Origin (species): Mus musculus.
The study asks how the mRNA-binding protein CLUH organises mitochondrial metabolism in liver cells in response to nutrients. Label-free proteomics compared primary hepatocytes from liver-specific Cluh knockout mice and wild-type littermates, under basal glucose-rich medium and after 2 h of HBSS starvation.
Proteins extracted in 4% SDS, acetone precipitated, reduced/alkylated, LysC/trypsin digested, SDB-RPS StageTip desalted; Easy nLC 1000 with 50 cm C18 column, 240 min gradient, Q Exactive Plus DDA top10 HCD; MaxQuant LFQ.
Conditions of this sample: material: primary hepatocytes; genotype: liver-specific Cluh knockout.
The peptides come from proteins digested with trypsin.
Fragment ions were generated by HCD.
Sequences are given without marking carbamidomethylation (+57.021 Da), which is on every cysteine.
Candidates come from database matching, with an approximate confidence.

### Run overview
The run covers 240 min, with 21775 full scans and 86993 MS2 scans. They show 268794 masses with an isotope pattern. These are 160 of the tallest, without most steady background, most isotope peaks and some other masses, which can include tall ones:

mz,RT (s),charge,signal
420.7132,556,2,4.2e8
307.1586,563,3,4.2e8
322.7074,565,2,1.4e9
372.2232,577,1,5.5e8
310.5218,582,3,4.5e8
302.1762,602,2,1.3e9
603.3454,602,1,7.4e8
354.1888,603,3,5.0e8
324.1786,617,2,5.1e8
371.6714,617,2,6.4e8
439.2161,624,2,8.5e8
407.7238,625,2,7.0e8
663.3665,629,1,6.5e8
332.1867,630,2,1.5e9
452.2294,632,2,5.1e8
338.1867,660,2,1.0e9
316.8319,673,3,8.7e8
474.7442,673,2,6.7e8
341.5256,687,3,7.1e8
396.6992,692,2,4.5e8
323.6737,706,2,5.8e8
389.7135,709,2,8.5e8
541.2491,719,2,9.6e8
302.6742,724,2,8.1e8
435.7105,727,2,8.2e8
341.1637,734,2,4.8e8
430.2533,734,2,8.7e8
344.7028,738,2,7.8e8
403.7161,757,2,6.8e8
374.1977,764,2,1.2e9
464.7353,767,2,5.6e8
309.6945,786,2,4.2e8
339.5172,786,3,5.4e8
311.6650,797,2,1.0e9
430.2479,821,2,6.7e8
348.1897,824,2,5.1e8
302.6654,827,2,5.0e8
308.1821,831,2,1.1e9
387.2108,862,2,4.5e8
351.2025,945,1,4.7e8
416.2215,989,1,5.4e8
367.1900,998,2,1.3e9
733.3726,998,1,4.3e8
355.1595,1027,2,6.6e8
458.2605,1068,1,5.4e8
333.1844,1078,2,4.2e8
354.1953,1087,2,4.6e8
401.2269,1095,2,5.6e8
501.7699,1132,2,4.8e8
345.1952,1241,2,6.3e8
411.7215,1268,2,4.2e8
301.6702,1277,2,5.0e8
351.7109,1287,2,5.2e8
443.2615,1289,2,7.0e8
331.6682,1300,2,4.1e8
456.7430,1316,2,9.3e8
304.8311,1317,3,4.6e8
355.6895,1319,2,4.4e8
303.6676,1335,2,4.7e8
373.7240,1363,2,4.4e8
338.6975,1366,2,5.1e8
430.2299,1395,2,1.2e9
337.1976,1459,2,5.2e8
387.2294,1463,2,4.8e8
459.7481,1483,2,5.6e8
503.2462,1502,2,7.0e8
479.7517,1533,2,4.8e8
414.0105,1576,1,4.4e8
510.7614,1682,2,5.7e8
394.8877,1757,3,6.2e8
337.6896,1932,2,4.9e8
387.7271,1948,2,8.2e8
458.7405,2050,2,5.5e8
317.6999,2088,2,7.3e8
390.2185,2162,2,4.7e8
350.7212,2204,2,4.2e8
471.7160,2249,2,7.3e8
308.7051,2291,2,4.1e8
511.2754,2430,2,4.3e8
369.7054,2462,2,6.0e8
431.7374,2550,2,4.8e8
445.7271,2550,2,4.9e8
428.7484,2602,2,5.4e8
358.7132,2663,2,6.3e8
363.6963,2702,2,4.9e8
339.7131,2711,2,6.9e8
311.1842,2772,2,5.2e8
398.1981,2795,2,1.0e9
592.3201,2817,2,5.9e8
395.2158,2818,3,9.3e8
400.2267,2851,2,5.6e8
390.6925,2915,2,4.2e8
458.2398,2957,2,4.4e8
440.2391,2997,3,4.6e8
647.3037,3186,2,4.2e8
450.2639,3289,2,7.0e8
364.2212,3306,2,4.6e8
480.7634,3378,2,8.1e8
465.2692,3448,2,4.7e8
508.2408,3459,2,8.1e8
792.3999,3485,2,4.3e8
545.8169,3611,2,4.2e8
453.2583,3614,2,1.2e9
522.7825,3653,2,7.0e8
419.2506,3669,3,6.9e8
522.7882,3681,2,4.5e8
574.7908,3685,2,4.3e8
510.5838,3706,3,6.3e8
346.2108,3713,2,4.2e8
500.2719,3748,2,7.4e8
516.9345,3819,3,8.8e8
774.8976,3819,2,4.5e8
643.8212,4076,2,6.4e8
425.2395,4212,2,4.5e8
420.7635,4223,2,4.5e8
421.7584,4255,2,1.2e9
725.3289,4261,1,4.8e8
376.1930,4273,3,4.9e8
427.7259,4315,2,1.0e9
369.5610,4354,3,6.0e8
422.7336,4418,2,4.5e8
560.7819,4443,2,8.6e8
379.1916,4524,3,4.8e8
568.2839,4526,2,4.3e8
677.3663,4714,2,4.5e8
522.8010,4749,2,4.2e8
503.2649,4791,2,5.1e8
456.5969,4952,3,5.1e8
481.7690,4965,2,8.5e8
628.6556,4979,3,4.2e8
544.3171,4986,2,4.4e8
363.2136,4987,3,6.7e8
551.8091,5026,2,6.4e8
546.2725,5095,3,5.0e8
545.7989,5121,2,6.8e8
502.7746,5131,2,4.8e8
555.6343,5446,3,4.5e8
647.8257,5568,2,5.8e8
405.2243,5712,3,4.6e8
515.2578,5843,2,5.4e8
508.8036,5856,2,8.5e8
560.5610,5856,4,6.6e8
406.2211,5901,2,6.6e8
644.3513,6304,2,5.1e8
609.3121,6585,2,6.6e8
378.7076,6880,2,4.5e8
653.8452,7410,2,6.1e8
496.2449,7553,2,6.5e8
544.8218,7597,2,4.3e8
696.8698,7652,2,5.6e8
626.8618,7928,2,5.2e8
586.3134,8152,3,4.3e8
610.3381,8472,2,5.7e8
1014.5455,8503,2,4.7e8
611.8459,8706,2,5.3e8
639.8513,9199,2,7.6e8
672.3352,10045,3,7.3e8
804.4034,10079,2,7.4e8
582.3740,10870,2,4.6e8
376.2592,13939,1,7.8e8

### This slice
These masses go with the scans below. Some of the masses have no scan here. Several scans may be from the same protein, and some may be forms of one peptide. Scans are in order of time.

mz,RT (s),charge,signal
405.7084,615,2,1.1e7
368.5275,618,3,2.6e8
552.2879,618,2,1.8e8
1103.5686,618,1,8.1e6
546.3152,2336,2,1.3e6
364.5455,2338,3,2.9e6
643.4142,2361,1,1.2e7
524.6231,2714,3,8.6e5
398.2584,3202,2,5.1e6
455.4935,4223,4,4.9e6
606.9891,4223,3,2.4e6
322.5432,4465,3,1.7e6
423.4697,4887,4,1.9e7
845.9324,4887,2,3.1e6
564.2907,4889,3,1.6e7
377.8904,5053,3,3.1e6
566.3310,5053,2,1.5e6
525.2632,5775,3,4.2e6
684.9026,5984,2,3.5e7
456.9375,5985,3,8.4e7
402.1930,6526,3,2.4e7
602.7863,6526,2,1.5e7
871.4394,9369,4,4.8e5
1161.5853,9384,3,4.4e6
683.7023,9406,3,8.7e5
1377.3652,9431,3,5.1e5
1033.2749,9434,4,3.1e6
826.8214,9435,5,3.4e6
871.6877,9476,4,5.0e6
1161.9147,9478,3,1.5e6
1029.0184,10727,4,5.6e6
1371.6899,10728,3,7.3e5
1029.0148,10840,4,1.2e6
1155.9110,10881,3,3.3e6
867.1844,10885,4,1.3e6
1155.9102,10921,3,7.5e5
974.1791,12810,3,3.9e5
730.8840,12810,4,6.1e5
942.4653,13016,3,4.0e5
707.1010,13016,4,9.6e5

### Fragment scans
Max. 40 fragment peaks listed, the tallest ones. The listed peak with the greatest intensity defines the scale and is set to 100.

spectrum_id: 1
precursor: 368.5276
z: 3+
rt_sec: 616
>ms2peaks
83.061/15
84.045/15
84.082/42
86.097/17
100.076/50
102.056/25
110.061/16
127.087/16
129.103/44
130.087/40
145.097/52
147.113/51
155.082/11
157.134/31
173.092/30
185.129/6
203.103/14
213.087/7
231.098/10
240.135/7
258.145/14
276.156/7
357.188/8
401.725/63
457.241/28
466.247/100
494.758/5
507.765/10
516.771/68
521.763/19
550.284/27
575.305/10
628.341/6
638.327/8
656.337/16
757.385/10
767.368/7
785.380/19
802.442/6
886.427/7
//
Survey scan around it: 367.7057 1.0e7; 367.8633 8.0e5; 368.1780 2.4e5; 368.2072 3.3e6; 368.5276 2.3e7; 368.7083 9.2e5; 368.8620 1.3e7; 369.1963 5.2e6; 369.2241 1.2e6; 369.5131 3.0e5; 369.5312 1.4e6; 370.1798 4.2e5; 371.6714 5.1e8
Possible sequences:
#1 ATEARPTTEK: secure
Source protein: Sarcosine dehydrogenase, mitochondrial (Sardh, Q99LB7)
Ions assigned:
147.113  y1
276.156  y2
575.305  y5
802.442  y7
401.725  y7(2+)
466.247  y8(2+)
516.771  y9(2+)
173.092  b2
129.103  y1-18
130.087  y1-17
258.145  y2-18
457.241  y8-18(2+)
507.765  y9-18(2+)
155.082  b2-18
145.097  a2
203.103  int(TT)
213.087  int(TE-18)
231.098  int(TE)
357.188  int(EAR)
84.045  imm. E-18
84.082  imm. K-17
102.056  imm. E

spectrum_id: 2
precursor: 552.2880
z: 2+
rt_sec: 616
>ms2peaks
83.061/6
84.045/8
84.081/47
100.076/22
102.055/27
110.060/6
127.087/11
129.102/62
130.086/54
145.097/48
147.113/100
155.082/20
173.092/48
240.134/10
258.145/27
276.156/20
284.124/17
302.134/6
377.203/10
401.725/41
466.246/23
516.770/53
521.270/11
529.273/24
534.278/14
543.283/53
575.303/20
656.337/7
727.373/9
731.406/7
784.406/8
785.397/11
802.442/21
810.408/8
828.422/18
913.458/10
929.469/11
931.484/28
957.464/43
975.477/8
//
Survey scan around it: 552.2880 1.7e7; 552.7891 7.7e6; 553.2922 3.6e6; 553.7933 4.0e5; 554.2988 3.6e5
The same neutral mass as scan 1, at another charge and at about the same time. Recurring here: that scan's b2, y1, y2, y5, y7, y7(2+), y8(2+) and y9(2+).
Possible sequences:
#1 ATEARPTTEK: secure
Source protein: Sarcosine dehydrogenase, mitochondrial (Sardh, Q99LB7)
Ions assigned:
147.113  y1
276.156  y2
377.203  y3
575.303  y5
731.406  y6
802.442  y7
401.725  y7(2+)
931.484  y8
466.246  y8(2+)
516.770  y9(2+)
173.092  b2
302.134  b3
529.273  b5
727.373  b7
828.422  b8
957.464  b9
129.102  y1-18
130.086  y1-17
258.145  y2-18
155.082  b2-18
284.124  b3-18
810.408  b8-18
145.097  a2
929.469  a9
543.283  prec-18(2+)
84.045  imm. E-18
84.081  imm. K-17
102.055  imm. E

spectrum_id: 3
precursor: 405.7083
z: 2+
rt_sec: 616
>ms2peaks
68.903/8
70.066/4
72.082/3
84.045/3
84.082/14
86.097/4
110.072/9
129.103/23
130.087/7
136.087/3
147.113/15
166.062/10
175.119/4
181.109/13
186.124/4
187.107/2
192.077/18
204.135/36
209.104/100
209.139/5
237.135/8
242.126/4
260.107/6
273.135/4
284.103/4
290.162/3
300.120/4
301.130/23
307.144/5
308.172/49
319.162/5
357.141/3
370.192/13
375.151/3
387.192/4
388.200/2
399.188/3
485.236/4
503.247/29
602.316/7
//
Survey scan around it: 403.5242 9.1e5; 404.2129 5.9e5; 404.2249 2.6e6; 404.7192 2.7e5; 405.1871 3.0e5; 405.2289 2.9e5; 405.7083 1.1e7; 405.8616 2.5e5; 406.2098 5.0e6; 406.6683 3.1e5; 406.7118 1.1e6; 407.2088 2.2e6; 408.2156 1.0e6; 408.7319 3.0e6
Possible sequences:
#1 AHVPSDGK: secure
Source protein: ATP-binding cassette sub-family C member 4 (Abcc4, E9Q236)
Ions assigned:
147.113  y1
204.135  y2
319.162  y3
503.247  y5
602.316  y6
370.192  y7(2+)
209.104  b2
308.172  b3
129.103  y1-18
130.087  y1-17
186.124  y2-18
187.107  y2-17
485.236  y5-18
290.162  b3-18
181.109  a2
209.139  int(HV-28)
237.135  int(HV)
300.120  int(PSD)
357.141  int(PSDG)
399.188  int(VPSD)
70.066  imm. P
72.082  imm. V
84.082  imm. K-17
110.072  imm. H

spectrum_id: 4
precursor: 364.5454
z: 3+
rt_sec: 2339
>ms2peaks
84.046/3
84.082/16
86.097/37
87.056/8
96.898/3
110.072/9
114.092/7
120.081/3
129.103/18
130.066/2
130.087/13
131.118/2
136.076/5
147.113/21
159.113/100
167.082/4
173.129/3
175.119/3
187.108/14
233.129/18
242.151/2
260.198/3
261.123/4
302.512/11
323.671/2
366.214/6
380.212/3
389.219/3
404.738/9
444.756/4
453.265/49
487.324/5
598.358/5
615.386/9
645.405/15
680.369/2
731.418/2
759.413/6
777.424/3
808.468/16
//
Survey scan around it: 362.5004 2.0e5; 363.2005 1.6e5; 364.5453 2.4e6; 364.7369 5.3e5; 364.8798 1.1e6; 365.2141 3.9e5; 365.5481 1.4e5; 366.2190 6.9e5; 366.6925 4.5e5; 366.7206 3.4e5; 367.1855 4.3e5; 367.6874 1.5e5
Possible sequences:
#1 SVPYQRTLK: secure
Source protein: Sarcosine dehydrogenase, mitochondrial (Sardh, Q99LB7)
Ions assigned:
147.113  y1
260.198  y2
645.405  y5
808.468  y6
404.738  y6(2+)
453.265  y7(2+)
302.512  y7(3+)
187.108  b2
129.103  y1-18
130.087  y1-17
444.756  y7-17(2+)
159.113  a2
233.129  int(PY-28)
261.123  int(PY)
759.413  int(PYQRTL)
84.046  imm. Q-17
84.082  imm. K-17
86.097  imm. L/I
136.076  imm. Y

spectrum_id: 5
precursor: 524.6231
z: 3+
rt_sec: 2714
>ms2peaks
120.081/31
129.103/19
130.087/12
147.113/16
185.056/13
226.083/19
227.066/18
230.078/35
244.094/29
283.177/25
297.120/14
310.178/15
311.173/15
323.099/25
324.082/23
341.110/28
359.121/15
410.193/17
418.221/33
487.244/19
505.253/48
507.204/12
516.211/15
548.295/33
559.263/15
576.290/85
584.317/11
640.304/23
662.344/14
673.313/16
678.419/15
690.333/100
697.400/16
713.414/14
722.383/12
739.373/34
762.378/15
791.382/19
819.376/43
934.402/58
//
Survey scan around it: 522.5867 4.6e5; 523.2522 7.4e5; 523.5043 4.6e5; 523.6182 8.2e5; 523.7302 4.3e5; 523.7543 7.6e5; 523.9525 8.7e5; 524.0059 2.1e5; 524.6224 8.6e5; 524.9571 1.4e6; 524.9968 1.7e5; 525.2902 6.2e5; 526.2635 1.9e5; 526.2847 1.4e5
Possible sequences:
#1 LRQWLIDQIDSGK: outside chance
#2 KHKQGFLNEETLK: outside chance
Source protein: Interferon regulatory factor 4 (Irf4, Q64287), if the peptide is right
Ions assigned (best match):
147.113  y1
762.378  y7
129.103  y1-18
130.087  y1-17

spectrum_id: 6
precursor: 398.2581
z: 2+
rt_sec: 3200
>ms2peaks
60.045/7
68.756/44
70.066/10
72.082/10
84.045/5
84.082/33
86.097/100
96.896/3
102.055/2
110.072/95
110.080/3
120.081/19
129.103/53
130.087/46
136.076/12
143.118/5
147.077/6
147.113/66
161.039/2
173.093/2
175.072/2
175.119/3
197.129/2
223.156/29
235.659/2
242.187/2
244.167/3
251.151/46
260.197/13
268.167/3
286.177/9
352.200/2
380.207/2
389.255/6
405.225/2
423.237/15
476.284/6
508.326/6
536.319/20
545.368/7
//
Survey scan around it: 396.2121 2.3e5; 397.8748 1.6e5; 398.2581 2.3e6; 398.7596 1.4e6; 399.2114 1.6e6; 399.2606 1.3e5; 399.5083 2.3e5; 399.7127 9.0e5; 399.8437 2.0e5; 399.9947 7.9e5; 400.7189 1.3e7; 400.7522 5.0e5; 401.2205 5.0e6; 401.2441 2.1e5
Possible sequences:
#1 HLTALIK: secure
Source protein: ATP-binding cassette sub-family C member 4 (Abcc4, E9Q236)
Ions assigned:
147.113  y1
260.197  y2
545.368  y5
251.151  b2
352.200  b3
423.237  b4
536.319  b5
129.103  y1-18
130.087  y1-17
242.187  y2-18
405.225  b4-18
223.156  a2
508.326  a5
389.255  prec-18(2+)
173.093  int(TA)
268.167  int(LTA-18)
286.177  int(LTA)
84.082  imm. K-17
86.097  imm. L/I
110.072  imm. H

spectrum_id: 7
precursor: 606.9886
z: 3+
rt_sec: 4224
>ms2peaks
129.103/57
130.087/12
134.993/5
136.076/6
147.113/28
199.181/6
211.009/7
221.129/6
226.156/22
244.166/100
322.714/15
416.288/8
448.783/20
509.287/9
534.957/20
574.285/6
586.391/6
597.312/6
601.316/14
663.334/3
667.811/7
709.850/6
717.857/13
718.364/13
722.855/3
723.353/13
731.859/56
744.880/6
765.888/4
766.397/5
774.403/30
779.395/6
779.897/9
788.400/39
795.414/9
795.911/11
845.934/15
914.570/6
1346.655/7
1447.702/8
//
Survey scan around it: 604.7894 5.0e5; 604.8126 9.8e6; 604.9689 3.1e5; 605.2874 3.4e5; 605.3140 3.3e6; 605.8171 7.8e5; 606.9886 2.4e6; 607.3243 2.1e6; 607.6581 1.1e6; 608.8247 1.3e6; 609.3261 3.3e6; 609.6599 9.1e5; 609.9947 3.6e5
Possible sequences:
#1 KTTQDVEFRGYHIPK: secure
Source protein: Cytochrome P450 2C70 (Cyp2c70, Q91W64)
Ions assigned:
147.113  y1
244.166  y2
509.287  y8(2+)
744.880  y12(2+)
795.414  y13(2+)
845.934  y14(2+)
574.285  b5
663.334  b11(2+)
731.859  b12(2+)
788.400  b13(2+)
129.103  y1-18
130.087  y1-17
226.156  y2-18
221.129  b4-18(2+)
722.855  b12-18(2+)
723.353  b12-17(2+)
779.395  b13-18(2+)
601.316  prec-17(3+)
136.076  imm. Y
779.897  b13-18(2+)+i
795.911  y13(2+)+i

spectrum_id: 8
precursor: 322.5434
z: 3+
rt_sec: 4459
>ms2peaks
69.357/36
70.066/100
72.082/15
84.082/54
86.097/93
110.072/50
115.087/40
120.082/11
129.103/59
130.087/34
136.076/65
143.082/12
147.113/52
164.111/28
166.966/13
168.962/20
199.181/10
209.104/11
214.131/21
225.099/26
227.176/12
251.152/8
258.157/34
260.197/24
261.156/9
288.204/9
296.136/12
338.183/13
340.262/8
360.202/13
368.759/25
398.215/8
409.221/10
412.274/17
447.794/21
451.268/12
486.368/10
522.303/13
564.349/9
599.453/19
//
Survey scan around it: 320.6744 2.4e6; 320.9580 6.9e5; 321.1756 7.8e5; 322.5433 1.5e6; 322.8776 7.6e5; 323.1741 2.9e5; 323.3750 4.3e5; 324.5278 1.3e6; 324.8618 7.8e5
Possible sequences:
#1 AASHILILK: secure
Source protein: ATP-binding cassette sub-family C member 4 (Abcc4, E9Q236)
Ions assigned:
147.113  y1
260.197  y2
486.368  y4
599.453  y5
368.759  y6(2+)
412.274  y7(2+)
447.794  y8(2+)
143.082  b2
129.103  y1-18
130.087  y1-17
115.087  a2
296.136  int(ASH)
338.183  int(SHI)
340.262  int(ILI)
409.221  int(ASHI)
451.268  int(SHIL)
84.082  imm. K-17
86.097  imm. L/I
110.072  imm. H

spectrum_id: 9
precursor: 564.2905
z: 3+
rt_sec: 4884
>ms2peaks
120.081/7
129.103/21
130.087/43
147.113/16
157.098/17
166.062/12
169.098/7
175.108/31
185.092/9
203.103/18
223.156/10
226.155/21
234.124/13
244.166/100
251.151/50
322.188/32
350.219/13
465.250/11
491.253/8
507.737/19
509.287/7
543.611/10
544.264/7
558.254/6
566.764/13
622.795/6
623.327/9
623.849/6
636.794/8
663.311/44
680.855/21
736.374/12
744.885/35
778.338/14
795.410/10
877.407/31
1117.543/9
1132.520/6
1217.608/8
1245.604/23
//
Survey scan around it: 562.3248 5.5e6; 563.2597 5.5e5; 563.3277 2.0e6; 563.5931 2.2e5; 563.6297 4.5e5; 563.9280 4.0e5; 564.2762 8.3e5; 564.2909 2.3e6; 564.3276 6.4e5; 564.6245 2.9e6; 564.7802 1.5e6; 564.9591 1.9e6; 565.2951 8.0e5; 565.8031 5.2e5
Compared with scan 7, the neutral mass is about 128.09 Da lighter. The peaks in common include scan 7's y1, y2, y8(2+), y12(2+) and y13(2+).
Possible sequences:
#1 TTQDVEFRGYHIPK: probable
Source protein: Cytochrome P450 2C70 (Cyp2c70, Q91W64)
Ions assigned:
147.113  y1
244.166  y2
509.287  y8(2+)
680.855  y11(2+)
744.885  y12(2+)
795.410  y13(2+)
203.103  b2
129.103  y1-18
130.087  y1-17
226.155  y2-18
736.374  y12-17(2+)
185.092  b2-18
175.108  a2
223.156  int(HI-28)
251.151  int(HI)
120.081  imm. F

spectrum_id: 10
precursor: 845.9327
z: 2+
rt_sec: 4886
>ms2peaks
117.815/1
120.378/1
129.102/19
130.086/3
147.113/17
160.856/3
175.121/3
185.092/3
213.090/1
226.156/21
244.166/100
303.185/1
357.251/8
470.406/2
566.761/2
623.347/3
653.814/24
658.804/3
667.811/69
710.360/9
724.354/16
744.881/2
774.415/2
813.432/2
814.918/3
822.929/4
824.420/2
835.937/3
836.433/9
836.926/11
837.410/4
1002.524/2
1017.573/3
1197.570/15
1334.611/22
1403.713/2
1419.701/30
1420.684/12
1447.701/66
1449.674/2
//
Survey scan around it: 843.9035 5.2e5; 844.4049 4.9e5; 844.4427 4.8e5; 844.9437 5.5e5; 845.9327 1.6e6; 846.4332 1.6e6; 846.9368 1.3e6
Same neutral mass as scan 9, at another charge and at about the same time. The peaks in common include scan 9's y1, y2 and y12(2+).
Possible sequences:
#1 TTQDVEFRGYHIPK: secure
Source protein: Cytochrome P450 2C70 (Cyp2c70, Q91W64)
Ions assigned:
147.113  y1
244.166  y2
357.251  y3
1017.573  y8
623.347  y10(2+)
744.881  y12(2+)
1334.611  b11
667.811  b11(2+)
1447.701  b12
724.354  b12(2+)
129.102  y1-18
130.086  y1-17
226.156  y2-18
185.092  b2-18
658.804  b11-18(2+)
1419.701  a12
836.926  prec-18(2+)

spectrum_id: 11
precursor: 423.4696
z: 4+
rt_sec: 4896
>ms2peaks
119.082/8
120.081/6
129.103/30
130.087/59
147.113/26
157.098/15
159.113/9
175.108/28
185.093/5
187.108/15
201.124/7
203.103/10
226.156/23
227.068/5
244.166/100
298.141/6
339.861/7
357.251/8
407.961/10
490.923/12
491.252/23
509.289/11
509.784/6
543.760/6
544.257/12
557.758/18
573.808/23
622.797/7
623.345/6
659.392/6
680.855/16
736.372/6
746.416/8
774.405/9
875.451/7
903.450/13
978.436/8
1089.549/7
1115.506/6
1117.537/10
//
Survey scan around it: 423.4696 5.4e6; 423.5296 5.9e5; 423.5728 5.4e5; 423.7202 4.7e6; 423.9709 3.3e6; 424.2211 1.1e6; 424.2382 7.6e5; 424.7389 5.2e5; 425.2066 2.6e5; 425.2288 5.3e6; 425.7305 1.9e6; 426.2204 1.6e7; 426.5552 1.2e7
The same neutral mass as scan 9, in a different charge state and at about the same time. The peaks in common include scan 9's b2, y1, y2, y8(2+) and y11(2+).
Possible sequences:
#1 TTQDVEFRGYHIPK: secure
Source protein: Cytochrome P450 2C70 (Cyp2c70, Q91W64)
Ions assigned:
147.113  y1
244.166  y2
357.251  y3
509.289  y8(2+)
339.861  y8(3+)
573.808  y9(2+)
623.345  y10(2+)
680.855  y11(2+)
203.103  b2
129.103  y1-18
130.087  y1-17
226.156  y2-18
736.372  y12-17(2+)
185.093  b2-18
175.108  a2
120.081  imm. F

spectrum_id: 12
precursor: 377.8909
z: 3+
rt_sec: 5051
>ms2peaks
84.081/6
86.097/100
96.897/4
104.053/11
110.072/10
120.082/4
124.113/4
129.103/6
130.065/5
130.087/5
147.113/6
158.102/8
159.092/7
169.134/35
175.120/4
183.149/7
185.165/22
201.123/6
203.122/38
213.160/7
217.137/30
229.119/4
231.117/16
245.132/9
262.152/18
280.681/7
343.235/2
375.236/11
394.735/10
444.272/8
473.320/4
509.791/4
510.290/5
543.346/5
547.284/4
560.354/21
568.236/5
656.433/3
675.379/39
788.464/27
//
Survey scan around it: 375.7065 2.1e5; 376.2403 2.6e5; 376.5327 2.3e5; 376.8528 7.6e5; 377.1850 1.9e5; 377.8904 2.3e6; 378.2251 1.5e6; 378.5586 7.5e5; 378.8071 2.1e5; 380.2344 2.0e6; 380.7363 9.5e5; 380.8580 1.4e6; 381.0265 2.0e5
Possible sequences:
#1 IMVLDSGRLK: secure
Source protein: ATP-binding cassette sub-family C member 4 (Abcc4, E9Q236)
Ions assigned:
147.113  y1
473.320  y4
560.354  y5
280.681  y5(2+)
675.379  y6
788.464  y7
394.735  y7(2+)
444.272  y8(2+)
509.791  y9(2+)
245.132  b2
129.103  y1-18
130.087  y1-17
217.137  a2
185.165  int(VL-28)
201.123  int(LD-28)
203.122  int(MV-28)
213.160  int(VL)
229.119  int(LD)
231.117  int(MV)
84.081  imm. K-17
86.097  imm. L/I
104.053  imm. M
510.290  y9(2+)+i

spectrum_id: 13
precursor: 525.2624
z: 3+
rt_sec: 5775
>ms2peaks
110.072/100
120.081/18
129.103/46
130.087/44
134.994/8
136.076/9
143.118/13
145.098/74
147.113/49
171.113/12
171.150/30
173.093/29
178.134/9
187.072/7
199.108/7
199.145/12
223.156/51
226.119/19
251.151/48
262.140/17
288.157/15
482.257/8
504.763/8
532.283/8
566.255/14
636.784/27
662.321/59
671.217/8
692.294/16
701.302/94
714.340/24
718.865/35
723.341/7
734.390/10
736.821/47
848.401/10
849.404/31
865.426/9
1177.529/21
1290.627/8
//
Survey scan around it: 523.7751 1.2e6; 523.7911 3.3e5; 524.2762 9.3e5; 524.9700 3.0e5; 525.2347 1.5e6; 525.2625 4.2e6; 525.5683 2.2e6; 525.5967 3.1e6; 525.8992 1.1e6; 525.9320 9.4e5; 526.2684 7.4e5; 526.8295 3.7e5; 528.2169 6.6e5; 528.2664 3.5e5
Possible sequences:
#1 HLGEELQRYWDK: secure
Source protein: ATP-binding cassette sub-family C member 4 (Abcc4, E9Q236)
Ions assigned:
147.113  y1
262.140  y2
504.763  y7(2+)
662.321  y10(2+)
718.865  y11(2+)
251.151  b2
566.255  b5
482.257  b8(2+)
714.340  b11(2+)
129.103  y1-18
130.087  y1-17
223.156  a2
143.118  int(LG-28)
171.113  int(LG)
187.072  int(GE)
110.072  imm. H
136.076  imm. Y

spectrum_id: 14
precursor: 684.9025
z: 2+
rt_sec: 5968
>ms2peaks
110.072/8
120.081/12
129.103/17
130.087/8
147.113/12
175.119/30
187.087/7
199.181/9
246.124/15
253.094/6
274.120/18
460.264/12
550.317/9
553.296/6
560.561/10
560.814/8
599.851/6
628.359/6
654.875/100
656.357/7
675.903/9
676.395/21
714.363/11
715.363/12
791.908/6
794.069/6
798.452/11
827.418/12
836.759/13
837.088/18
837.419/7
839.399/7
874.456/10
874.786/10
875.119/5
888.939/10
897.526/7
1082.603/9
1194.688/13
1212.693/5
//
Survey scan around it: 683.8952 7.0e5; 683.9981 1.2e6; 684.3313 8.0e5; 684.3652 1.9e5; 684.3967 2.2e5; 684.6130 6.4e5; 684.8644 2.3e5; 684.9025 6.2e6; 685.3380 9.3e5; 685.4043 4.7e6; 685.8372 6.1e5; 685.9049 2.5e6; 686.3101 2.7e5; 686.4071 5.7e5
Possible sequences:
#1 LGVGGAVLLERER: probable
Source protein: Sarcosine dehydrogenase, mitochondrial (Sardh, Q99LB7)
Ions assigned:
175.119  y1
460.264  y3
550.317  y10(2+)
599.851  y11(2+)
628.359  y12(2+)
1194.688  b12
798.452  y6-17
897.526  y7-17
1082.603  y10-17
675.903  prec-18(2+)
676.395  prec-17(2+)

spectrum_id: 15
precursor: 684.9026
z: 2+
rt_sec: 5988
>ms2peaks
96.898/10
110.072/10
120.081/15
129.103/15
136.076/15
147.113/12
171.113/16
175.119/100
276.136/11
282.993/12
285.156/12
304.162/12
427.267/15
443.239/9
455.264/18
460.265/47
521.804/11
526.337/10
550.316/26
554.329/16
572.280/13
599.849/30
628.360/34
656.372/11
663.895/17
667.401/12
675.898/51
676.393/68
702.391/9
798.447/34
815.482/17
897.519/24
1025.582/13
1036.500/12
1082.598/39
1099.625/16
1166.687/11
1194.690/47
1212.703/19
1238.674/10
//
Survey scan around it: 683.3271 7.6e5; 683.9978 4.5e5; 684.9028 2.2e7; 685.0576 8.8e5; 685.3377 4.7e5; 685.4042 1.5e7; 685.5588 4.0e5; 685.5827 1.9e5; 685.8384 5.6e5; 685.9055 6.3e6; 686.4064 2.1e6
The same precursor as scan 14 and at about the same time. Recurring here: that scan's b12, y1, y3, y10(2+), y11(2+) and y12(2+).
Possible sequences:
#1 LGVGGAVLLERER: secure
Source protein: Sarcosine dehydrogenase, mitochondrial (Sardh, Q99LB7)
Ions assigned:
175.119  y1
304.162  y2
460.265  y3
702.391  y5
815.482  y6
521.804  y9(2+)
1099.625  y10
550.316  y10(2+)
599.849  y11(2+)
628.360  y12(2+)
171.113  b2
455.264  b6
554.329  b7
1194.690  b12
443.239  y3-17
572.280  y4-17
798.447  y6-17
897.519  y7-17
1025.582  y9-17
1082.598  y10-17
427.267  a6
526.337  a7
1166.687  a12
675.898  prec-18(2+)
676.393  prec-17(2+)
285.156  int(VGGA)

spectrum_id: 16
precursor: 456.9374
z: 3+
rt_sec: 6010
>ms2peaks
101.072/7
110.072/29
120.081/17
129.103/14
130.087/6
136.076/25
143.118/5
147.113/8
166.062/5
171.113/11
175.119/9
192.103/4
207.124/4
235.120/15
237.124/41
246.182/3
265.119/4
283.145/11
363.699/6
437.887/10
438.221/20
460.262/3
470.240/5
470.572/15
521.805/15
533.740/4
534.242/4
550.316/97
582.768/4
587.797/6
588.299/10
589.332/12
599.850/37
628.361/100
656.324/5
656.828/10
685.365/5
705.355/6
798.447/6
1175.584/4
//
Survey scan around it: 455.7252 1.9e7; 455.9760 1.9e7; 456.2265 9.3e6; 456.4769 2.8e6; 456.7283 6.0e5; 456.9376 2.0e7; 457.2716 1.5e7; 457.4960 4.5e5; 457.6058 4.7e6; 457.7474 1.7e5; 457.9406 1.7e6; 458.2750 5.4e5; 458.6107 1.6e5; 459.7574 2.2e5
Same neutral mass as scan 14, at another charge. Shared peaks include scan 14's y1, y3, y10(2+), y11(2+) and y12(2+).
Possible sequences:
#1 LGVGGAVLLERER: secure
Source protein: Sarcosine dehydrogenase, mitochondrial (Sardh, Q99LB7)
Ions assigned:
175.119  y1
460.262  y3
521.805  y9(2+)
550.316  y10(2+)
599.850  y11(2+)
628.361  y12(2+)
171.113  b2
685.365  y5-17
798.447  y6-17
589.332  b12-17(2+)
143.118  a2

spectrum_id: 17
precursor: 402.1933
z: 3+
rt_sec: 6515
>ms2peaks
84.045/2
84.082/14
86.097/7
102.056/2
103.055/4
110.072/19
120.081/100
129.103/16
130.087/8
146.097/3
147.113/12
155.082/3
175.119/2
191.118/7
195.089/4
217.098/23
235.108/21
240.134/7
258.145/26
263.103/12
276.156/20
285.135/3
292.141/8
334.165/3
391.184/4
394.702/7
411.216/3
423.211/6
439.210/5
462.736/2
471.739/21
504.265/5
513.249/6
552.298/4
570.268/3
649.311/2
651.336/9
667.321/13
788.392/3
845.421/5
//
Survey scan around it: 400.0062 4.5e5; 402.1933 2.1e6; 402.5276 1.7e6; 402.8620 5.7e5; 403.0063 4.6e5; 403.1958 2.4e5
Possible sequences:
#1 FDPGHFLDEK: secure
Source protein: Cytochrome P450 2C70 (Cyp2c70, Q91W64)
Ions assigned:
147.113  y1
276.156  y2
391.184  y3
504.265  y4
651.336  y5
788.392  y6
394.702  y6(2+)
845.421  y7
423.211  y7(2+)
471.739  y8(2+)
263.103  b2
129.103  y1-18
130.087  y1-17
258.145  y2-18
462.736  y8-18(2+)
235.108  a2
155.082  int(PG)
195.089  int(GH)
285.135  int(HF)
292.141  int(PGH)
439.210  int(PGHF)
513.249  int(HFLD)
552.298  int(PGHFL)
667.321  int(PGHFLD)
84.045  imm. E-18
84.082  imm. K-17
86.097  imm. L/I
102.056  imm. E
110.072  imm. H
120.081  imm. F

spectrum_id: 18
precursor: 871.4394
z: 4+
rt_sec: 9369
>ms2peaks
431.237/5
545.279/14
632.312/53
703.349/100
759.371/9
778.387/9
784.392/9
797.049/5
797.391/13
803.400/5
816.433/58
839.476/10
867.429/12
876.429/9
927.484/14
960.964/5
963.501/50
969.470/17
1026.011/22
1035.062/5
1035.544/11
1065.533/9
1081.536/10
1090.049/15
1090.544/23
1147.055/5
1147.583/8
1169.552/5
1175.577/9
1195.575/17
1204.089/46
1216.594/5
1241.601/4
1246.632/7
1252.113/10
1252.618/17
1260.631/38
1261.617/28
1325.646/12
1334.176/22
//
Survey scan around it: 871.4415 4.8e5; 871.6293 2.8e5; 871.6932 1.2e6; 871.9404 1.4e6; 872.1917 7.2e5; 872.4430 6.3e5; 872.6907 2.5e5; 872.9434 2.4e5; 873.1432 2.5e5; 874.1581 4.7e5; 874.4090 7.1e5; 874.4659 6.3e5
Possible sequences:
#1 QVVSRDLEEETGLHTGWIQNGGLFIASNQQR: secure
Source protein: Sarcosine dehydrogenase, mitochondrial (Sardh, Q99LB7)
Ions assigned:
431.237  y3
545.279  y4
632.312  y5
703.349  y6
816.433  y7
963.501  y8
927.484  b8
797.391  b14(2+)
876.429  b16(2+)
969.470  b17(2+)
1026.011  b18(2+)
1090.049  b19(2+)
1147.055  b20(2+)
1175.577  b21(2+)
1204.089  b22(2+)
1260.631  b23(2+)
1334.176  b24(2+)
1090.544  y20-17(2+)
1325.646  b12-18
867.429  b16-18(2+)
960.964  b17-17(2+)
1081.536  b19-17(2+)
1195.575  b22-17(2+)
1252.113  b23-17(2+)
1252.618  b23-17(2+)+i

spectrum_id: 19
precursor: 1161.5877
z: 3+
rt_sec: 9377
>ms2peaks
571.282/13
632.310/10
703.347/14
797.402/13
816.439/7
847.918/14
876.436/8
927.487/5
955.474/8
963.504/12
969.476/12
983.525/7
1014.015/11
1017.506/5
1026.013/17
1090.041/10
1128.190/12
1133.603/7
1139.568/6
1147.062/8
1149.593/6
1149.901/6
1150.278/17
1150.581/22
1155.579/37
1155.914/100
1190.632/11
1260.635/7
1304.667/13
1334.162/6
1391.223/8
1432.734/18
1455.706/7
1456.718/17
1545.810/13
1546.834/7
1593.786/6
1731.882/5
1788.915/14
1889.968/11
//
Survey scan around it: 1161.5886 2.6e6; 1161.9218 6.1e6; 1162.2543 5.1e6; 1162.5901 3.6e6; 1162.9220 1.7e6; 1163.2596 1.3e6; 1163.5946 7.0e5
Same neutral mass as scan 18, in a different charge state and at about the same time. Shared peaks include that scan's b19(2+), b20(2+), b23(2+), b24(2+), y5, y6, y7 and y8.
Possible sequences:
#1 QVVSRDLEEETGLHTGWIQNGGLFIASNQQR: probable
Source protein: Sarcosine dehydrogenase, mitochondrial (Sardh, Q99LB7)
Ions assigned:
632.310  y5
703.347  y6
816.439  y7
963.504  y8
1133.603  y10
1190.632  y11
1304.667  y12
1432.734  y13
1545.810  y14
1731.882  y15
1788.915  y16
1889.968  y17
1014.015  y18(2+)
1149.593  y21(2+)
927.487  b8
1456.718  b13
1593.786  b14
797.402  b14(2+)
847.918  b15(2+)
876.436  b16(2+)
969.476  b17(2+)
1026.013  b18(2+)
1090.041  b19(2+)
1147.062  b20(2+)
1260.635  b23(2+)
1334.162  b24(2+)
1017.506  b18-17(2+)
1155.579  prec-18(3+)
1155.914  prec-17(3+)

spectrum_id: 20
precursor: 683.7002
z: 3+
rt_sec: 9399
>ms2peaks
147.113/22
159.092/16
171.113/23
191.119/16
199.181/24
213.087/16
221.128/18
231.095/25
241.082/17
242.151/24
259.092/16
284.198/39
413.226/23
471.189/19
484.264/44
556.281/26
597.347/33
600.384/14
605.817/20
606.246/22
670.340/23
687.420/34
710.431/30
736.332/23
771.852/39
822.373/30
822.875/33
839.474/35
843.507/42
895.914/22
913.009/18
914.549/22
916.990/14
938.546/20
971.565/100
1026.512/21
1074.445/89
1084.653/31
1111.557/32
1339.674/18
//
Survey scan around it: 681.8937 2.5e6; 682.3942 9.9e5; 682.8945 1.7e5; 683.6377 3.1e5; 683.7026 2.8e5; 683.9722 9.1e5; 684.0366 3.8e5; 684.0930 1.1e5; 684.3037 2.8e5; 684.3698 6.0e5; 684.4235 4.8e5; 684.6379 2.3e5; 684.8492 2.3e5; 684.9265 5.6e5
Possible sequences:
#1 WQLRPSDVEVELLAHTR: probable
Source protein: Sarcosine dehydrogenase, mitochondrial (Sardh, Q99LB7)
Ions assigned:
413.226  y3
484.264  y4
597.347  y5
710.431  y6
839.474  y7
938.546  y8
1111.557  b9
556.281  b9(2+)
605.817  b10(2+)
1339.674  b11
670.340  b11(2+)
159.092  imm. W

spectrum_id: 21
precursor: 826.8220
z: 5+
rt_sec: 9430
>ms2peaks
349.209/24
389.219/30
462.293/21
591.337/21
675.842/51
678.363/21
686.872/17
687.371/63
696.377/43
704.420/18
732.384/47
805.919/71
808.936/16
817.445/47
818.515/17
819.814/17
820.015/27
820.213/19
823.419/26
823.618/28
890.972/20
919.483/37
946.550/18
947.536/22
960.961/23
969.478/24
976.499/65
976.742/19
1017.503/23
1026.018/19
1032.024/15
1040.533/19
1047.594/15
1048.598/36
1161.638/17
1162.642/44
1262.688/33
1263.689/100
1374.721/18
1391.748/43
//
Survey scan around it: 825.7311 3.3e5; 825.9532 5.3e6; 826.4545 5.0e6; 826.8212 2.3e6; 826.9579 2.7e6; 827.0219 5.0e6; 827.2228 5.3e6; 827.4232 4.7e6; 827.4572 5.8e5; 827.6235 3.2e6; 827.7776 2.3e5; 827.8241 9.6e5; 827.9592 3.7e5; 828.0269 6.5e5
Possible sequences:
#1 QVVSRDLEEETGLHTGWIQNGGLFIASNQQRLNEYK: uncertain
Source protein: Sarcosine dehydrogenase, mitochondrial (Sardh, Q99LB7), if the peptide is right
Ions assigned:
675.842  y11(2+)
732.384  y12(2+)
805.919  y13(2+)
890.972  y15(2+)
919.483  y16(2+)
976.499  y17(2+)
1040.533  y18(2+)
969.478  b17(2+)
1026.018  b18(2+)
1032.024  y18-17(2+)
960.961  b17-17(2+)
1017.503  b18-17(2+)
823.419  prec-17(5+)
823.618  prec-17(5+)+i

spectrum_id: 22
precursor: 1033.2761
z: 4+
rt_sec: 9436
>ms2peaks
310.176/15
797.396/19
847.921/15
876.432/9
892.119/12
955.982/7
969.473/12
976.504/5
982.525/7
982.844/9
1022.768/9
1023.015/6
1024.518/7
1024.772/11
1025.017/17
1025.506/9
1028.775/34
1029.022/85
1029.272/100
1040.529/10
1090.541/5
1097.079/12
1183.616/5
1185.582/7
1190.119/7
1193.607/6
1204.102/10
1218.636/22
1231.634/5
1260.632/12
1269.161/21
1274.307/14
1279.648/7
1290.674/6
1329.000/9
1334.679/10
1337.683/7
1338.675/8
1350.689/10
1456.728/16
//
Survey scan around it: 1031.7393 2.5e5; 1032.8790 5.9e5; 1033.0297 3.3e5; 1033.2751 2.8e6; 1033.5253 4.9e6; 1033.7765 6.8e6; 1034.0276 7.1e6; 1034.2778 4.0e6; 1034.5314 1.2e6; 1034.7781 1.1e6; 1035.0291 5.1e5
Compared with scan 19, the neutral mass is about 647.33 Da heavier. Recurring here: scan 19's b13, b14(2+), b15(2+), b16(2+), b17(2+) and b23(2+). Moved by the same mass, divided by the ion's charge: scan 19's y5 to 1279.648 (y10 here), y6 to 1350.689 (y11 here), y18(2+) to 1337.683 (y23(2+) here).
Possible sequences:
#1 QVVSRDLEEETGLHTGWIQNGGLFIASNQQRLNEYK: probable
Source protein: Sarcosine dehydrogenase, mitochondrial (Sardh, Q99LB7)
Ions assigned:
310.176  y2
1279.648  y10
1350.689  y11
976.504  y17(2+)
1040.529  y18(2+)
1097.079  y19(2+)
1190.119  y20(2+)
1218.636  y21(2+)
1269.161  y22(2+)
1337.683  y23(2+)
892.119  y23(3+)
1334.679  y35(3+)
1185.582  b10
1456.728  b13
797.396  b14(2+)
847.921  b15(2+)
876.432  b16(2+)
969.473  b17(2+)
1204.102  b22(2+)
1260.632  b23(2+)
1274.307  b34(3+)
1028.775  prec-18(4+)
1029.022  prec-17(4+)
1029.272  prec-17(4+)+i

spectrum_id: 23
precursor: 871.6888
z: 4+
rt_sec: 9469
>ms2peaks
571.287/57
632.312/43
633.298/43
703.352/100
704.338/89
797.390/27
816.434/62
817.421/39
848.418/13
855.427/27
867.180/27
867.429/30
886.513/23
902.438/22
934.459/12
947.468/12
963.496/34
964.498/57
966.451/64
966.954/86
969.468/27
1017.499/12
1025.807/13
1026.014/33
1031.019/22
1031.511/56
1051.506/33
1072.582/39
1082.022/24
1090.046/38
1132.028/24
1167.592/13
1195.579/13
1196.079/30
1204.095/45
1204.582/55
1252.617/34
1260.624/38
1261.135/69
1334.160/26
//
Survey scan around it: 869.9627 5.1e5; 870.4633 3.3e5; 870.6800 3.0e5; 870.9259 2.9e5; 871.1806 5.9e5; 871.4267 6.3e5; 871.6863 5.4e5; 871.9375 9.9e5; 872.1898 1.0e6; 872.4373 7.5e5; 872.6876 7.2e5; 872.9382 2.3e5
Possible sequences:
#1 QVVSRDLEEETGLHTGWIQN(deam)GGLFIASNQQR: outside chance
#2 QVVSRDLEEETGLHTGWIQNGGLFIASNQQ(deam)R: outside chance
#3 QVVSRDLEEETGLHTGWIQNGGLFIASNQ(deam)QR: outside chance
#4 QVVSRDLEEETGLHTGWIQNGGLFIASN(deam)QQR: outside chance
Source protein: Sarcosine dehydrogenase, mitochondrial (Sardh, Q99LB7)
Ions assigned (best match):
632.312  y5
703.352  y6
816.434  y7
963.496  y8
797.390  b14(2+)
969.468  b17(2+)
1026.014  b18(2+)
1090.046  b19(2+)
1204.582  b22(2+)
1261.135  b23(2+)
1017.499  b18-17(2+)
1195.579  b22-18(2+)
1196.079  b22-17(2+)
1252.617  b23-17(2+)
867.180  prec-18(4+)
867.429  prec-17(4+)

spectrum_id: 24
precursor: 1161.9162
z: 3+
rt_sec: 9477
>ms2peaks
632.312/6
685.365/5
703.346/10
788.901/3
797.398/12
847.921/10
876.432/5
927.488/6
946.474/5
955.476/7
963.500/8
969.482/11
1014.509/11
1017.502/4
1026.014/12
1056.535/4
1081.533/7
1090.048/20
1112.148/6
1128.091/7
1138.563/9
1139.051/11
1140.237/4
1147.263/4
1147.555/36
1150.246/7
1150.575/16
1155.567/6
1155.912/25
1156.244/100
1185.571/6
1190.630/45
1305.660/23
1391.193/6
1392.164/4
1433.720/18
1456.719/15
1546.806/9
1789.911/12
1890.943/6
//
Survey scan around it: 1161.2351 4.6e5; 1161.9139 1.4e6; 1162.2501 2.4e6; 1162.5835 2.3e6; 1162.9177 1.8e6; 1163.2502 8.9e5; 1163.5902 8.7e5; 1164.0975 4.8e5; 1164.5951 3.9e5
Against scan 19, the neutral mass is about 0.99 Da heavier. Shared peaks include that scan's b16(2+), b17(2+), b18(2+), b19(2+), y5, y6, y8 and y11. Shifted by that mass, divided by the ion's charge: scan 19's b20(2+) to 1147.555, y12 to 1305.660, y13 to 1433.720, y14 to 1546.806, y16 to 1789.911.
Possible sequences:
#1 QVVSRDLEEETGLHTGWIQN(deam)GGLFIASNQQR: secure
Source protein: Sarcosine dehydrogenase, mitochondrial (Sardh, Q99LB7)
Ions assigned:
632.312  y5
703.346  y6
963.500  y8
1190.630  y11
1305.660  y12
1433.720  y13
1546.806  y14
1789.911  y16
1890.943  y17
1014.509  y18(2+)
685.365  b6
927.488  b8
1056.535  b9
1185.571  b10
1456.719  b13
797.398  b14(2+)
847.921  b15(2+)
876.432  b16(2+)
969.482  b17(2+)
1026.014  b18(2+)
1090.048  b19(2+)
1147.555  b20(2+)
1391.193  b25(2+)
946.474  y8-17
1017.502  b18-17(2+)
1081.533  b19-17(2+)
1138.563  b20-18(2+)
1139.051  b20-17(2+)
1155.912  prec-18(3+)
1156.244  prec-17(3+)

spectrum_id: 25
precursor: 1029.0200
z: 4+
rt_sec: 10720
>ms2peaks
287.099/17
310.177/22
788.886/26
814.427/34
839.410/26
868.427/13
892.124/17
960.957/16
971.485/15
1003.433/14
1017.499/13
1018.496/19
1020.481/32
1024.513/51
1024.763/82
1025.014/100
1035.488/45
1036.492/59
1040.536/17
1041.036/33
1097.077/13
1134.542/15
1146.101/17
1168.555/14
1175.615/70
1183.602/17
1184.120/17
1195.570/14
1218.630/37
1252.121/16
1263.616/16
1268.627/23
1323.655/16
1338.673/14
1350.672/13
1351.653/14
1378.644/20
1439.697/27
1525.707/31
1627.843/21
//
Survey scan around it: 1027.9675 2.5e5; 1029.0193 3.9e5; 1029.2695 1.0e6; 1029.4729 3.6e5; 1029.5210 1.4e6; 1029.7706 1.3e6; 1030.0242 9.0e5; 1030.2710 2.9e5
Relative to scan 22, the neutral mass is about 17.02 Da lighter. Shared peaks include that scan's y11, y18(2+), y19(2+), y21(2+) and y23(3+). Shifted by that mass, divided by the ion's charge: scan 22's b10 to 1168.555, b13 to 1439.697, b14(2+) to 788.886, b15(2+) to 839.410, b17(2+) to 960.957.
Possible sequences:
#1 (pyro)-QVVSRDLEEETGLHTGWIQNGGLFIASNQQRLNEYK: probable
Source protein: Sarcosine dehydrogenase, mitochondrial (Sardh, Q99LB7)
Ions assigned:
1350.672  y11
1040.536  y18(2+)
1097.077  y19(2+)
1218.630  y21(2+)
892.124  y23(3+)
310.177  b3
1168.555  b10
1439.697  b13
788.886  b14(2+)
839.410  b15(2+)
960.957  b17(2+)
1017.499  b18(2+)
1195.570  b22(2+)
1252.121  b23(2+)
1268.627  b34(3+)
1024.513  prec-18(4+)
1024.763  prec-17(4+)
1025.014  prec-17(4+)+i
1041.036  y18(2+)+i

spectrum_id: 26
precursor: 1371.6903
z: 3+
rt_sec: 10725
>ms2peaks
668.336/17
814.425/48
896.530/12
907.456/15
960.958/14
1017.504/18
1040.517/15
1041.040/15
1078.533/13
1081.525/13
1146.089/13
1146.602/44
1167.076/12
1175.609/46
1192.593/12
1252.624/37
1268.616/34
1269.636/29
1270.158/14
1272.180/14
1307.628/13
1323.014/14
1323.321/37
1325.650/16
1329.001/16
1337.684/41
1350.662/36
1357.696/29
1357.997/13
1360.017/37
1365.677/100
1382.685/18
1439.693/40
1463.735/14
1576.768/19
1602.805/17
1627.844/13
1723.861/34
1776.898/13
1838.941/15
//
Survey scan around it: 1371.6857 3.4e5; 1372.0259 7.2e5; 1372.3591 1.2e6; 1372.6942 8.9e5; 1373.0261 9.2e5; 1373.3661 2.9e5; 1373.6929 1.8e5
The same neutral mass as scan 25, at another charge and at about the same time. Shared peaks include scan 25's b13, b17(2+), b18(2+), y11 and y18(2+).
Possible sequences:
#1 (pyro)-QVVSRDLEEETGLHTGWIQNGGLFIASNQQRLNEYK: probable
Source protein: Sarcosine dehydrogenase, mitochondrial (Sardh, Q99LB7)
Ions assigned:
1192.593  y9
1350.662  y11
1463.735  y12
1040.517  y18(2+)
1337.684  y23(2+)
668.336  b6
1439.693  b13
1576.768  b14
960.958  b17(2+)
1017.504  b18(2+)
1081.525  b19(2+)
1167.076  b21(2+)
1325.650  b24(2+)
1365.677  prec-18(3+)

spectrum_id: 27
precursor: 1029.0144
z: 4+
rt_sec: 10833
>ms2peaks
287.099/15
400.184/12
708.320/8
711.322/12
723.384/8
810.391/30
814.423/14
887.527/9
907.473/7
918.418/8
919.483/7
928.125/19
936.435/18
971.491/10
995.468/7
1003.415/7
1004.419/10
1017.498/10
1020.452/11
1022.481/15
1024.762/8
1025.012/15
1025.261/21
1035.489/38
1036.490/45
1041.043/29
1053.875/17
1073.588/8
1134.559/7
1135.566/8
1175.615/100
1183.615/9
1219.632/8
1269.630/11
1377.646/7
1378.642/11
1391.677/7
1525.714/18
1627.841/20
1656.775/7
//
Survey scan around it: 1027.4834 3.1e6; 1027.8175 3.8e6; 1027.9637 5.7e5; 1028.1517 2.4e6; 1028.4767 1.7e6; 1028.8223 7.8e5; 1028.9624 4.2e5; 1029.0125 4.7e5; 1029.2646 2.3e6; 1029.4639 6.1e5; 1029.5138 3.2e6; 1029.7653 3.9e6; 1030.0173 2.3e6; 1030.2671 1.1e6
Possible sequences:
#1 (pyro)-QVVSRDLEEETGLHTGWIQNGGLFIASNQQRLNEYK: uncertain
Source protein: Sarcosine dehydrogenase, mitochondrial (Sardh, Q99LB7), if the peptide is right
Ions assigned:
919.483  y16(2+)
1017.498  b18(2+)
723.384  y12-18(2+)
1022.481  b9-17
1024.762  prec-17(4+)
1025.012  prec-17(4+)+i
1025.261  prec-17(4+)+2i

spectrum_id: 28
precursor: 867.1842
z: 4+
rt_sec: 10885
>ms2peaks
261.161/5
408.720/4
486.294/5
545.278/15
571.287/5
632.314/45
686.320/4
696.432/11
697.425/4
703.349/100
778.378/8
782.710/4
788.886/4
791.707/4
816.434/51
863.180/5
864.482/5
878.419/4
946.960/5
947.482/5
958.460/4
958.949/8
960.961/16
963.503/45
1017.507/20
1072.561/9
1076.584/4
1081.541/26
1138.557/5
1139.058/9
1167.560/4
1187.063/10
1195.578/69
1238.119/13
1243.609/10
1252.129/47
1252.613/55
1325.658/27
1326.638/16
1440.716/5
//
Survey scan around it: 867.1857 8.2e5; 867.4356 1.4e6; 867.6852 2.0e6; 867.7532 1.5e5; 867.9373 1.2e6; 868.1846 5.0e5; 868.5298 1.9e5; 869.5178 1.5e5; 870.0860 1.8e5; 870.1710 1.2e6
Against scan 18, this peptide measures about 17.02 Da lighter. Recurring here: that scan's y4, y5, y6, y7 and y8. Shifted by that mass, divided by the ion's charge: that scan's b14(2+) to 788.886, b17(2+) to 960.961, b18(2+) to 1017.507, b19(2+) to 1081.541, b20(2+) to 1138.557.
Possible sequences:
#1 (pyro)-QVVSRDLEEETGLHTGWIQNGGLFIASNQQR: probable
Source protein: Sarcosine dehydrogenase, mitochondrial (Sardh, Q99LB7)
Ions assigned:
545.278  y4
632.314  y5
703.349  y6
816.434  y7
408.720  y7(2+)
963.503  y8
1076.584  y9
1326.638  b12
788.886  b14(2+)
960.961  b17(2+)
1017.507  b18(2+)
1081.541  b19(2+)
1138.557  b20(2+)
778.378  b21(3+)
1195.578  b22(2+)
1252.129  b23(2+)
1325.658  b24(2+)
686.320  y6-17
1187.063  b22-17(2+)
1243.609  b23-17(2+)
261.161  int(LF)
1139.058  b20(2+)+i

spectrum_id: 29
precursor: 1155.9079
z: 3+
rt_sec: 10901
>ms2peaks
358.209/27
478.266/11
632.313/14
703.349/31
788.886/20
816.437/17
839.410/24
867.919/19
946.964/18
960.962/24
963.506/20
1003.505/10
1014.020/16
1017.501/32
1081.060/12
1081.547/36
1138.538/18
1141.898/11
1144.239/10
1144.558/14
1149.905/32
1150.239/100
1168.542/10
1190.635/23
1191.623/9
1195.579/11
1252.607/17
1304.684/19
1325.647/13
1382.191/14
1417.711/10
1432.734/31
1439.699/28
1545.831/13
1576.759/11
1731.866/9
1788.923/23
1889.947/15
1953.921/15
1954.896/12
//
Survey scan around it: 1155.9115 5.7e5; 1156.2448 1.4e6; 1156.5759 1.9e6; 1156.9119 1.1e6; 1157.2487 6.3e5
The same neutral mass as scan 28, in a different charge state and at about the same time. The peaks in common include scan 28's b19(2+), b20(2+), b22(2+), b24(2+), y5, y6, y7 and y8.
Possible sequences:
#1 (pyro)-QVVSRDLEEETGLHTGWIQNGGLFIASNQQR: probable
Source protein: Sarcosine dehydrogenase, mitochondrial (Sardh, Q99LB7)
Ions assigned:
632.313  y5
703.349  y6
816.437  y7
963.506  y8
1190.635  y11
1304.684  y12
1432.734  y13
1545.831  y14
1788.923  y16
1889.947  y17
1014.020  y18(2+)
1168.542  b10
1439.699  b13
1576.759  b14
788.886  b14(2+)
839.410  b15(2+)
867.919  b16(2+)
960.962  b17(2+)
1017.501  b18(2+)
1081.547  b19(2+)
1138.538  b20(2+)
1195.579  b22(2+)
1325.647  b24(2+)
1382.191  b25(2+)
1417.711  b26(2+)
1149.905  prec-18(3+)
1150.239  prec-17(3+)

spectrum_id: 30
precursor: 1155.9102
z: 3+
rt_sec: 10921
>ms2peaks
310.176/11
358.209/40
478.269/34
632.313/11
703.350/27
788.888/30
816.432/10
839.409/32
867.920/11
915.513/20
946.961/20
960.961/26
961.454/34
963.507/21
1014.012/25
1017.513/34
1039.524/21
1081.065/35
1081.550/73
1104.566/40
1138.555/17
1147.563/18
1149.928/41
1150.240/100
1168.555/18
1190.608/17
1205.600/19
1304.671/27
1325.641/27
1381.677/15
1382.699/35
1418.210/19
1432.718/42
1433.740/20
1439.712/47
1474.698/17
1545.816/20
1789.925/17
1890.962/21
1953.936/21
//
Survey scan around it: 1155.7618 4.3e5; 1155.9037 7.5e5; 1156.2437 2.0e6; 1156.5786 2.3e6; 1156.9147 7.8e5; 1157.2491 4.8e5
The same neutral mass as scan 28, at another charge. The peaks in common include that scan's b18(2+), b19(2+), b20(2+), b24(2+), y5, y6, y7 and y8.
Possible sequences:
#1 (pyro)-QVVSRDLEEETGLHTGWIQNGGLFIASNQQR: secure
Source protein: Sarcosine dehydrogenase, mitochondrial (Sardh, Q99LB7)
Ions assigned:
632.313  y5
703.350  y6
816.432  y7
963.507  y8
1304.671  y12
1432.718  y13
1545.816  y14
1014.012  y18(2+)
310.176  b3
1039.524  b9
1168.555  b10
1439.712  b13
788.888  b14(2+)
839.409  b15(2+)
867.920  b16(2+)
960.961  b17(2+)
1017.513  b18(2+)
1081.550  b19(2+)
1138.555  b20(2+)
1325.641  b24(2+)
1205.600  y22-17(2+)
1149.928  prec-18(3+)
1150.240  prec-17(3+)
961.454  b17(2+)+i

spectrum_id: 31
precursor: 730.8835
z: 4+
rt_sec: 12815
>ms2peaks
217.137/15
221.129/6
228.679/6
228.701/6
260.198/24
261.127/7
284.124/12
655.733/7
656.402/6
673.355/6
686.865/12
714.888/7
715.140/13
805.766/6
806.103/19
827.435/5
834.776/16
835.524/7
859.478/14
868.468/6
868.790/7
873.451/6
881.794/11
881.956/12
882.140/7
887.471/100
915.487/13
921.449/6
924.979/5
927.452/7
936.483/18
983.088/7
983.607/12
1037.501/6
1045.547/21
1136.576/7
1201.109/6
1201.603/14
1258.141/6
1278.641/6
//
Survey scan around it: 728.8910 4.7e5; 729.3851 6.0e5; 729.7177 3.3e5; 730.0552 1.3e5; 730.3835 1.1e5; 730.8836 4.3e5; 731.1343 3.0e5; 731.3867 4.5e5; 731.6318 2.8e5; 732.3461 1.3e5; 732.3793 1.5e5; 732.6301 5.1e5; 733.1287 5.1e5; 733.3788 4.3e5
Possible sequences:
#1 LVENHLDSEIQKLDQIGEDELELLK: probable
Source protein: Thioredoxin domain-containing protein 9 (Txndc9, Q9CQ79)
Ions assigned:
260.198  y2
859.478  y7
1045.547  y9
936.483  y24(3+)
1037.501  b9
1278.641  b11
881.956  b15(2+)
873.451  b15-17(2+)
1201.109  b21-18(2+)
1201.603  b21-17(2+)

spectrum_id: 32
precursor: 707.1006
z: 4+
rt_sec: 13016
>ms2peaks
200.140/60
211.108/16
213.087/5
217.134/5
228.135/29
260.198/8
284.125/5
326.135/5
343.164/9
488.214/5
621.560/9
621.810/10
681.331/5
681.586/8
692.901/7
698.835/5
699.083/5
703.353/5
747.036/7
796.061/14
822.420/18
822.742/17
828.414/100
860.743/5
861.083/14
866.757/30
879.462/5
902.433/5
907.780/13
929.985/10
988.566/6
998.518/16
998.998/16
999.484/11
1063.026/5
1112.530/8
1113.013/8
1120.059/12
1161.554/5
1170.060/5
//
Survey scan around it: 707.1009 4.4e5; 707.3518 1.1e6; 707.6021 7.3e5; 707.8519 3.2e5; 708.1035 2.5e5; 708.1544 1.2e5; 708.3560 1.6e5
Possible sequences:
#1 NLDPFNEHTDEELWRALEEVQLK: probable
Source protein: ATP-binding cassette sub-family C member 4 (Abcc4, E9Q236)
Ions assigned:
260.198  y2
692.901  y11(2+)
879.462  y14(2+)
929.985  y15(2+)
998.518  y16(2+)
1063.026  y17(2+)
1120.059  y18(2+)
747.036  y18(3+)
796.061  y19(3+)
828.414  y20(3+)
621.560  y20(4+)
866.757  y21(3+)
228.135  b2
343.164  b3
211.108  b2-17
326.135  b3-17
200.140  a2
213.087  int(DP)
488.214  int(PFNE)
621.810  y20(4+)+i

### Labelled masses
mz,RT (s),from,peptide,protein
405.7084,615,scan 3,AHVPSDGK,Abcc4
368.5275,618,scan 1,ATEARPTTEK,Sardh
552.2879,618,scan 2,ATEARPTTEK,Sardh
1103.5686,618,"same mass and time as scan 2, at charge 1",ATEARPTTEK,Sardh
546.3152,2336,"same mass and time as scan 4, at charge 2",SVPYQRTLK,Sardh
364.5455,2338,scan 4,SVPYQRTLK,Sardh
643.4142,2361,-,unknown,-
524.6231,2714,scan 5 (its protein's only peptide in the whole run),LRQWLIDQIDSGK (only a guess),"Irf4, if the peptide is right (rests on one peptide)"
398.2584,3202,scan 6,HLTALIK,Abcc4
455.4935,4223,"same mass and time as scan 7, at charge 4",KTTQDVEFRGYHIPK,Cyp2c70
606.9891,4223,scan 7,KTTQDVEFRGYHIPK,Cyp2c70
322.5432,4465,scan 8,AASHILILK,Abcc4
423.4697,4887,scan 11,TTQDVEFRGYHIPK,Cyp2c70
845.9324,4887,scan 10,TTQDVEFRGYHIPK,Cyp2c70
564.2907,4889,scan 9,TTQDVEFRGYHIPK,Cyp2c70
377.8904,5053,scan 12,IMVLDSGRLK,Abcc4
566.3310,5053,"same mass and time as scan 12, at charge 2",IMVLDSGRLK,Abcc4
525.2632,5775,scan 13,HLGEELQRYWDK,Abcc4
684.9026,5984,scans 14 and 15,LGVGGAVLLERER,Sardh
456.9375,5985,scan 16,LGVGGAVLLERER,Sardh
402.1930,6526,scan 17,FDPGHFLDEK,Cyp2c70
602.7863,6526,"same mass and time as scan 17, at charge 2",FDPGHFLDEK,Cyp2c70
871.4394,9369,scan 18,QVVSRDLEEETGLHTGWIQNGGLFIASNQQR,Sardh
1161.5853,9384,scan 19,QVVSRDLEEETGLHTGWIQNGGLFIASNQQR,Sardh
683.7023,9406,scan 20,WQLRPSDVEVELLAHTR,Sardh
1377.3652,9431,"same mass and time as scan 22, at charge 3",QVVSRDLEEETGLHTGWIQNGGLFIASNQQRLNEYK,Sardh
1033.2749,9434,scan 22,QVVSRDLEEETGLHTGWIQNGGLFIASNQQRLNEYK,Sardh
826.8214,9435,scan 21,QVVSRDLEEETGLHTGWIQNGGLFIASNQQRLNEYK (uncertain),"Sardh, if the peptide is right"
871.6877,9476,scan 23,QVVSRDLEEETGLHTGWIQN(deam)GGLFIASNQQR (site uncertain),Sardh
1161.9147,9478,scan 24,QVVSRDLEEETGLHTGWIQN(deam)GGLFIASNQQR,Sardh
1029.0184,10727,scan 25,(pyro)-QVVSRDLEEETGLHTGWIQNGGLFIASNQQRLNEYK,Sardh
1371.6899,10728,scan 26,(pyro)-QVVSRDLEEETGLHTGWIQNGGLFIASNQQRLNEYK,Sardh
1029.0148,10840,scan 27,(pyro)-QVVSRDLEEETGLHTGWIQNGGLFIASNQQRLNEYK (uncertain),"Sardh, if the peptide is right"
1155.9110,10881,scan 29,(pyro)-QVVSRDLEEETGLHTGWIQNGGLFIASNQQR,Sardh
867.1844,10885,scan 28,(pyro)-QVVSRDLEEETGLHTGWIQNGGLFIASNQQR,Sardh
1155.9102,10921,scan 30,(pyro)-QVVSRDLEEETGLHTGWIQNGGLFIASNQQR,Sardh
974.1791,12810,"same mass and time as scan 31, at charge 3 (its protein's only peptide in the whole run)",LVENHLDSEIQKLDQIGEDELELLK,Txndc9 (rests on one peptide)
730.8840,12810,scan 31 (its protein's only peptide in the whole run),LVENHLDSEIQKLDQIGEDELELLK,Txndc9 (rests on one peptide)
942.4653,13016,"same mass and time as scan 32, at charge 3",NLDPFNEHTDEELWRALEEVQLK,Abcc4
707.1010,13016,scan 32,NLDPFNEHTDEELWRALEEVQLK,Abcc4

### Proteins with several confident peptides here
- Scans 1, 2, 4, 14, 15, 16, 18, 19, 20, 22, 23, 24, 25, 26, 28, 29 and 30: 6 peptides of Sarcosine dehydrogenase, mitochondrial (Sardh, Q99LB7). These scans cover residues 29-47, 89-101 and 115-167 of its 919 residues. Scans 21 and 27 may belong here too.
- Scans 3, 6, 8, 12, 13 and 32: 6 peptides of ATP-binding cassette sub-family C member 4 (Abcc4, E9Q236). These scans cover residues 55-66, 400-407, 599-607, 1060-1066, 1134-1156 and 1244-1253 of its 1325 residues.
- Scans 7, 9, 10, 11 and 17: 3 peptides of Cytochrome P450 2C70 (Cyp2c70, Q91W64). These scans cover residues 368-382 and 406-415 of its 489 residues.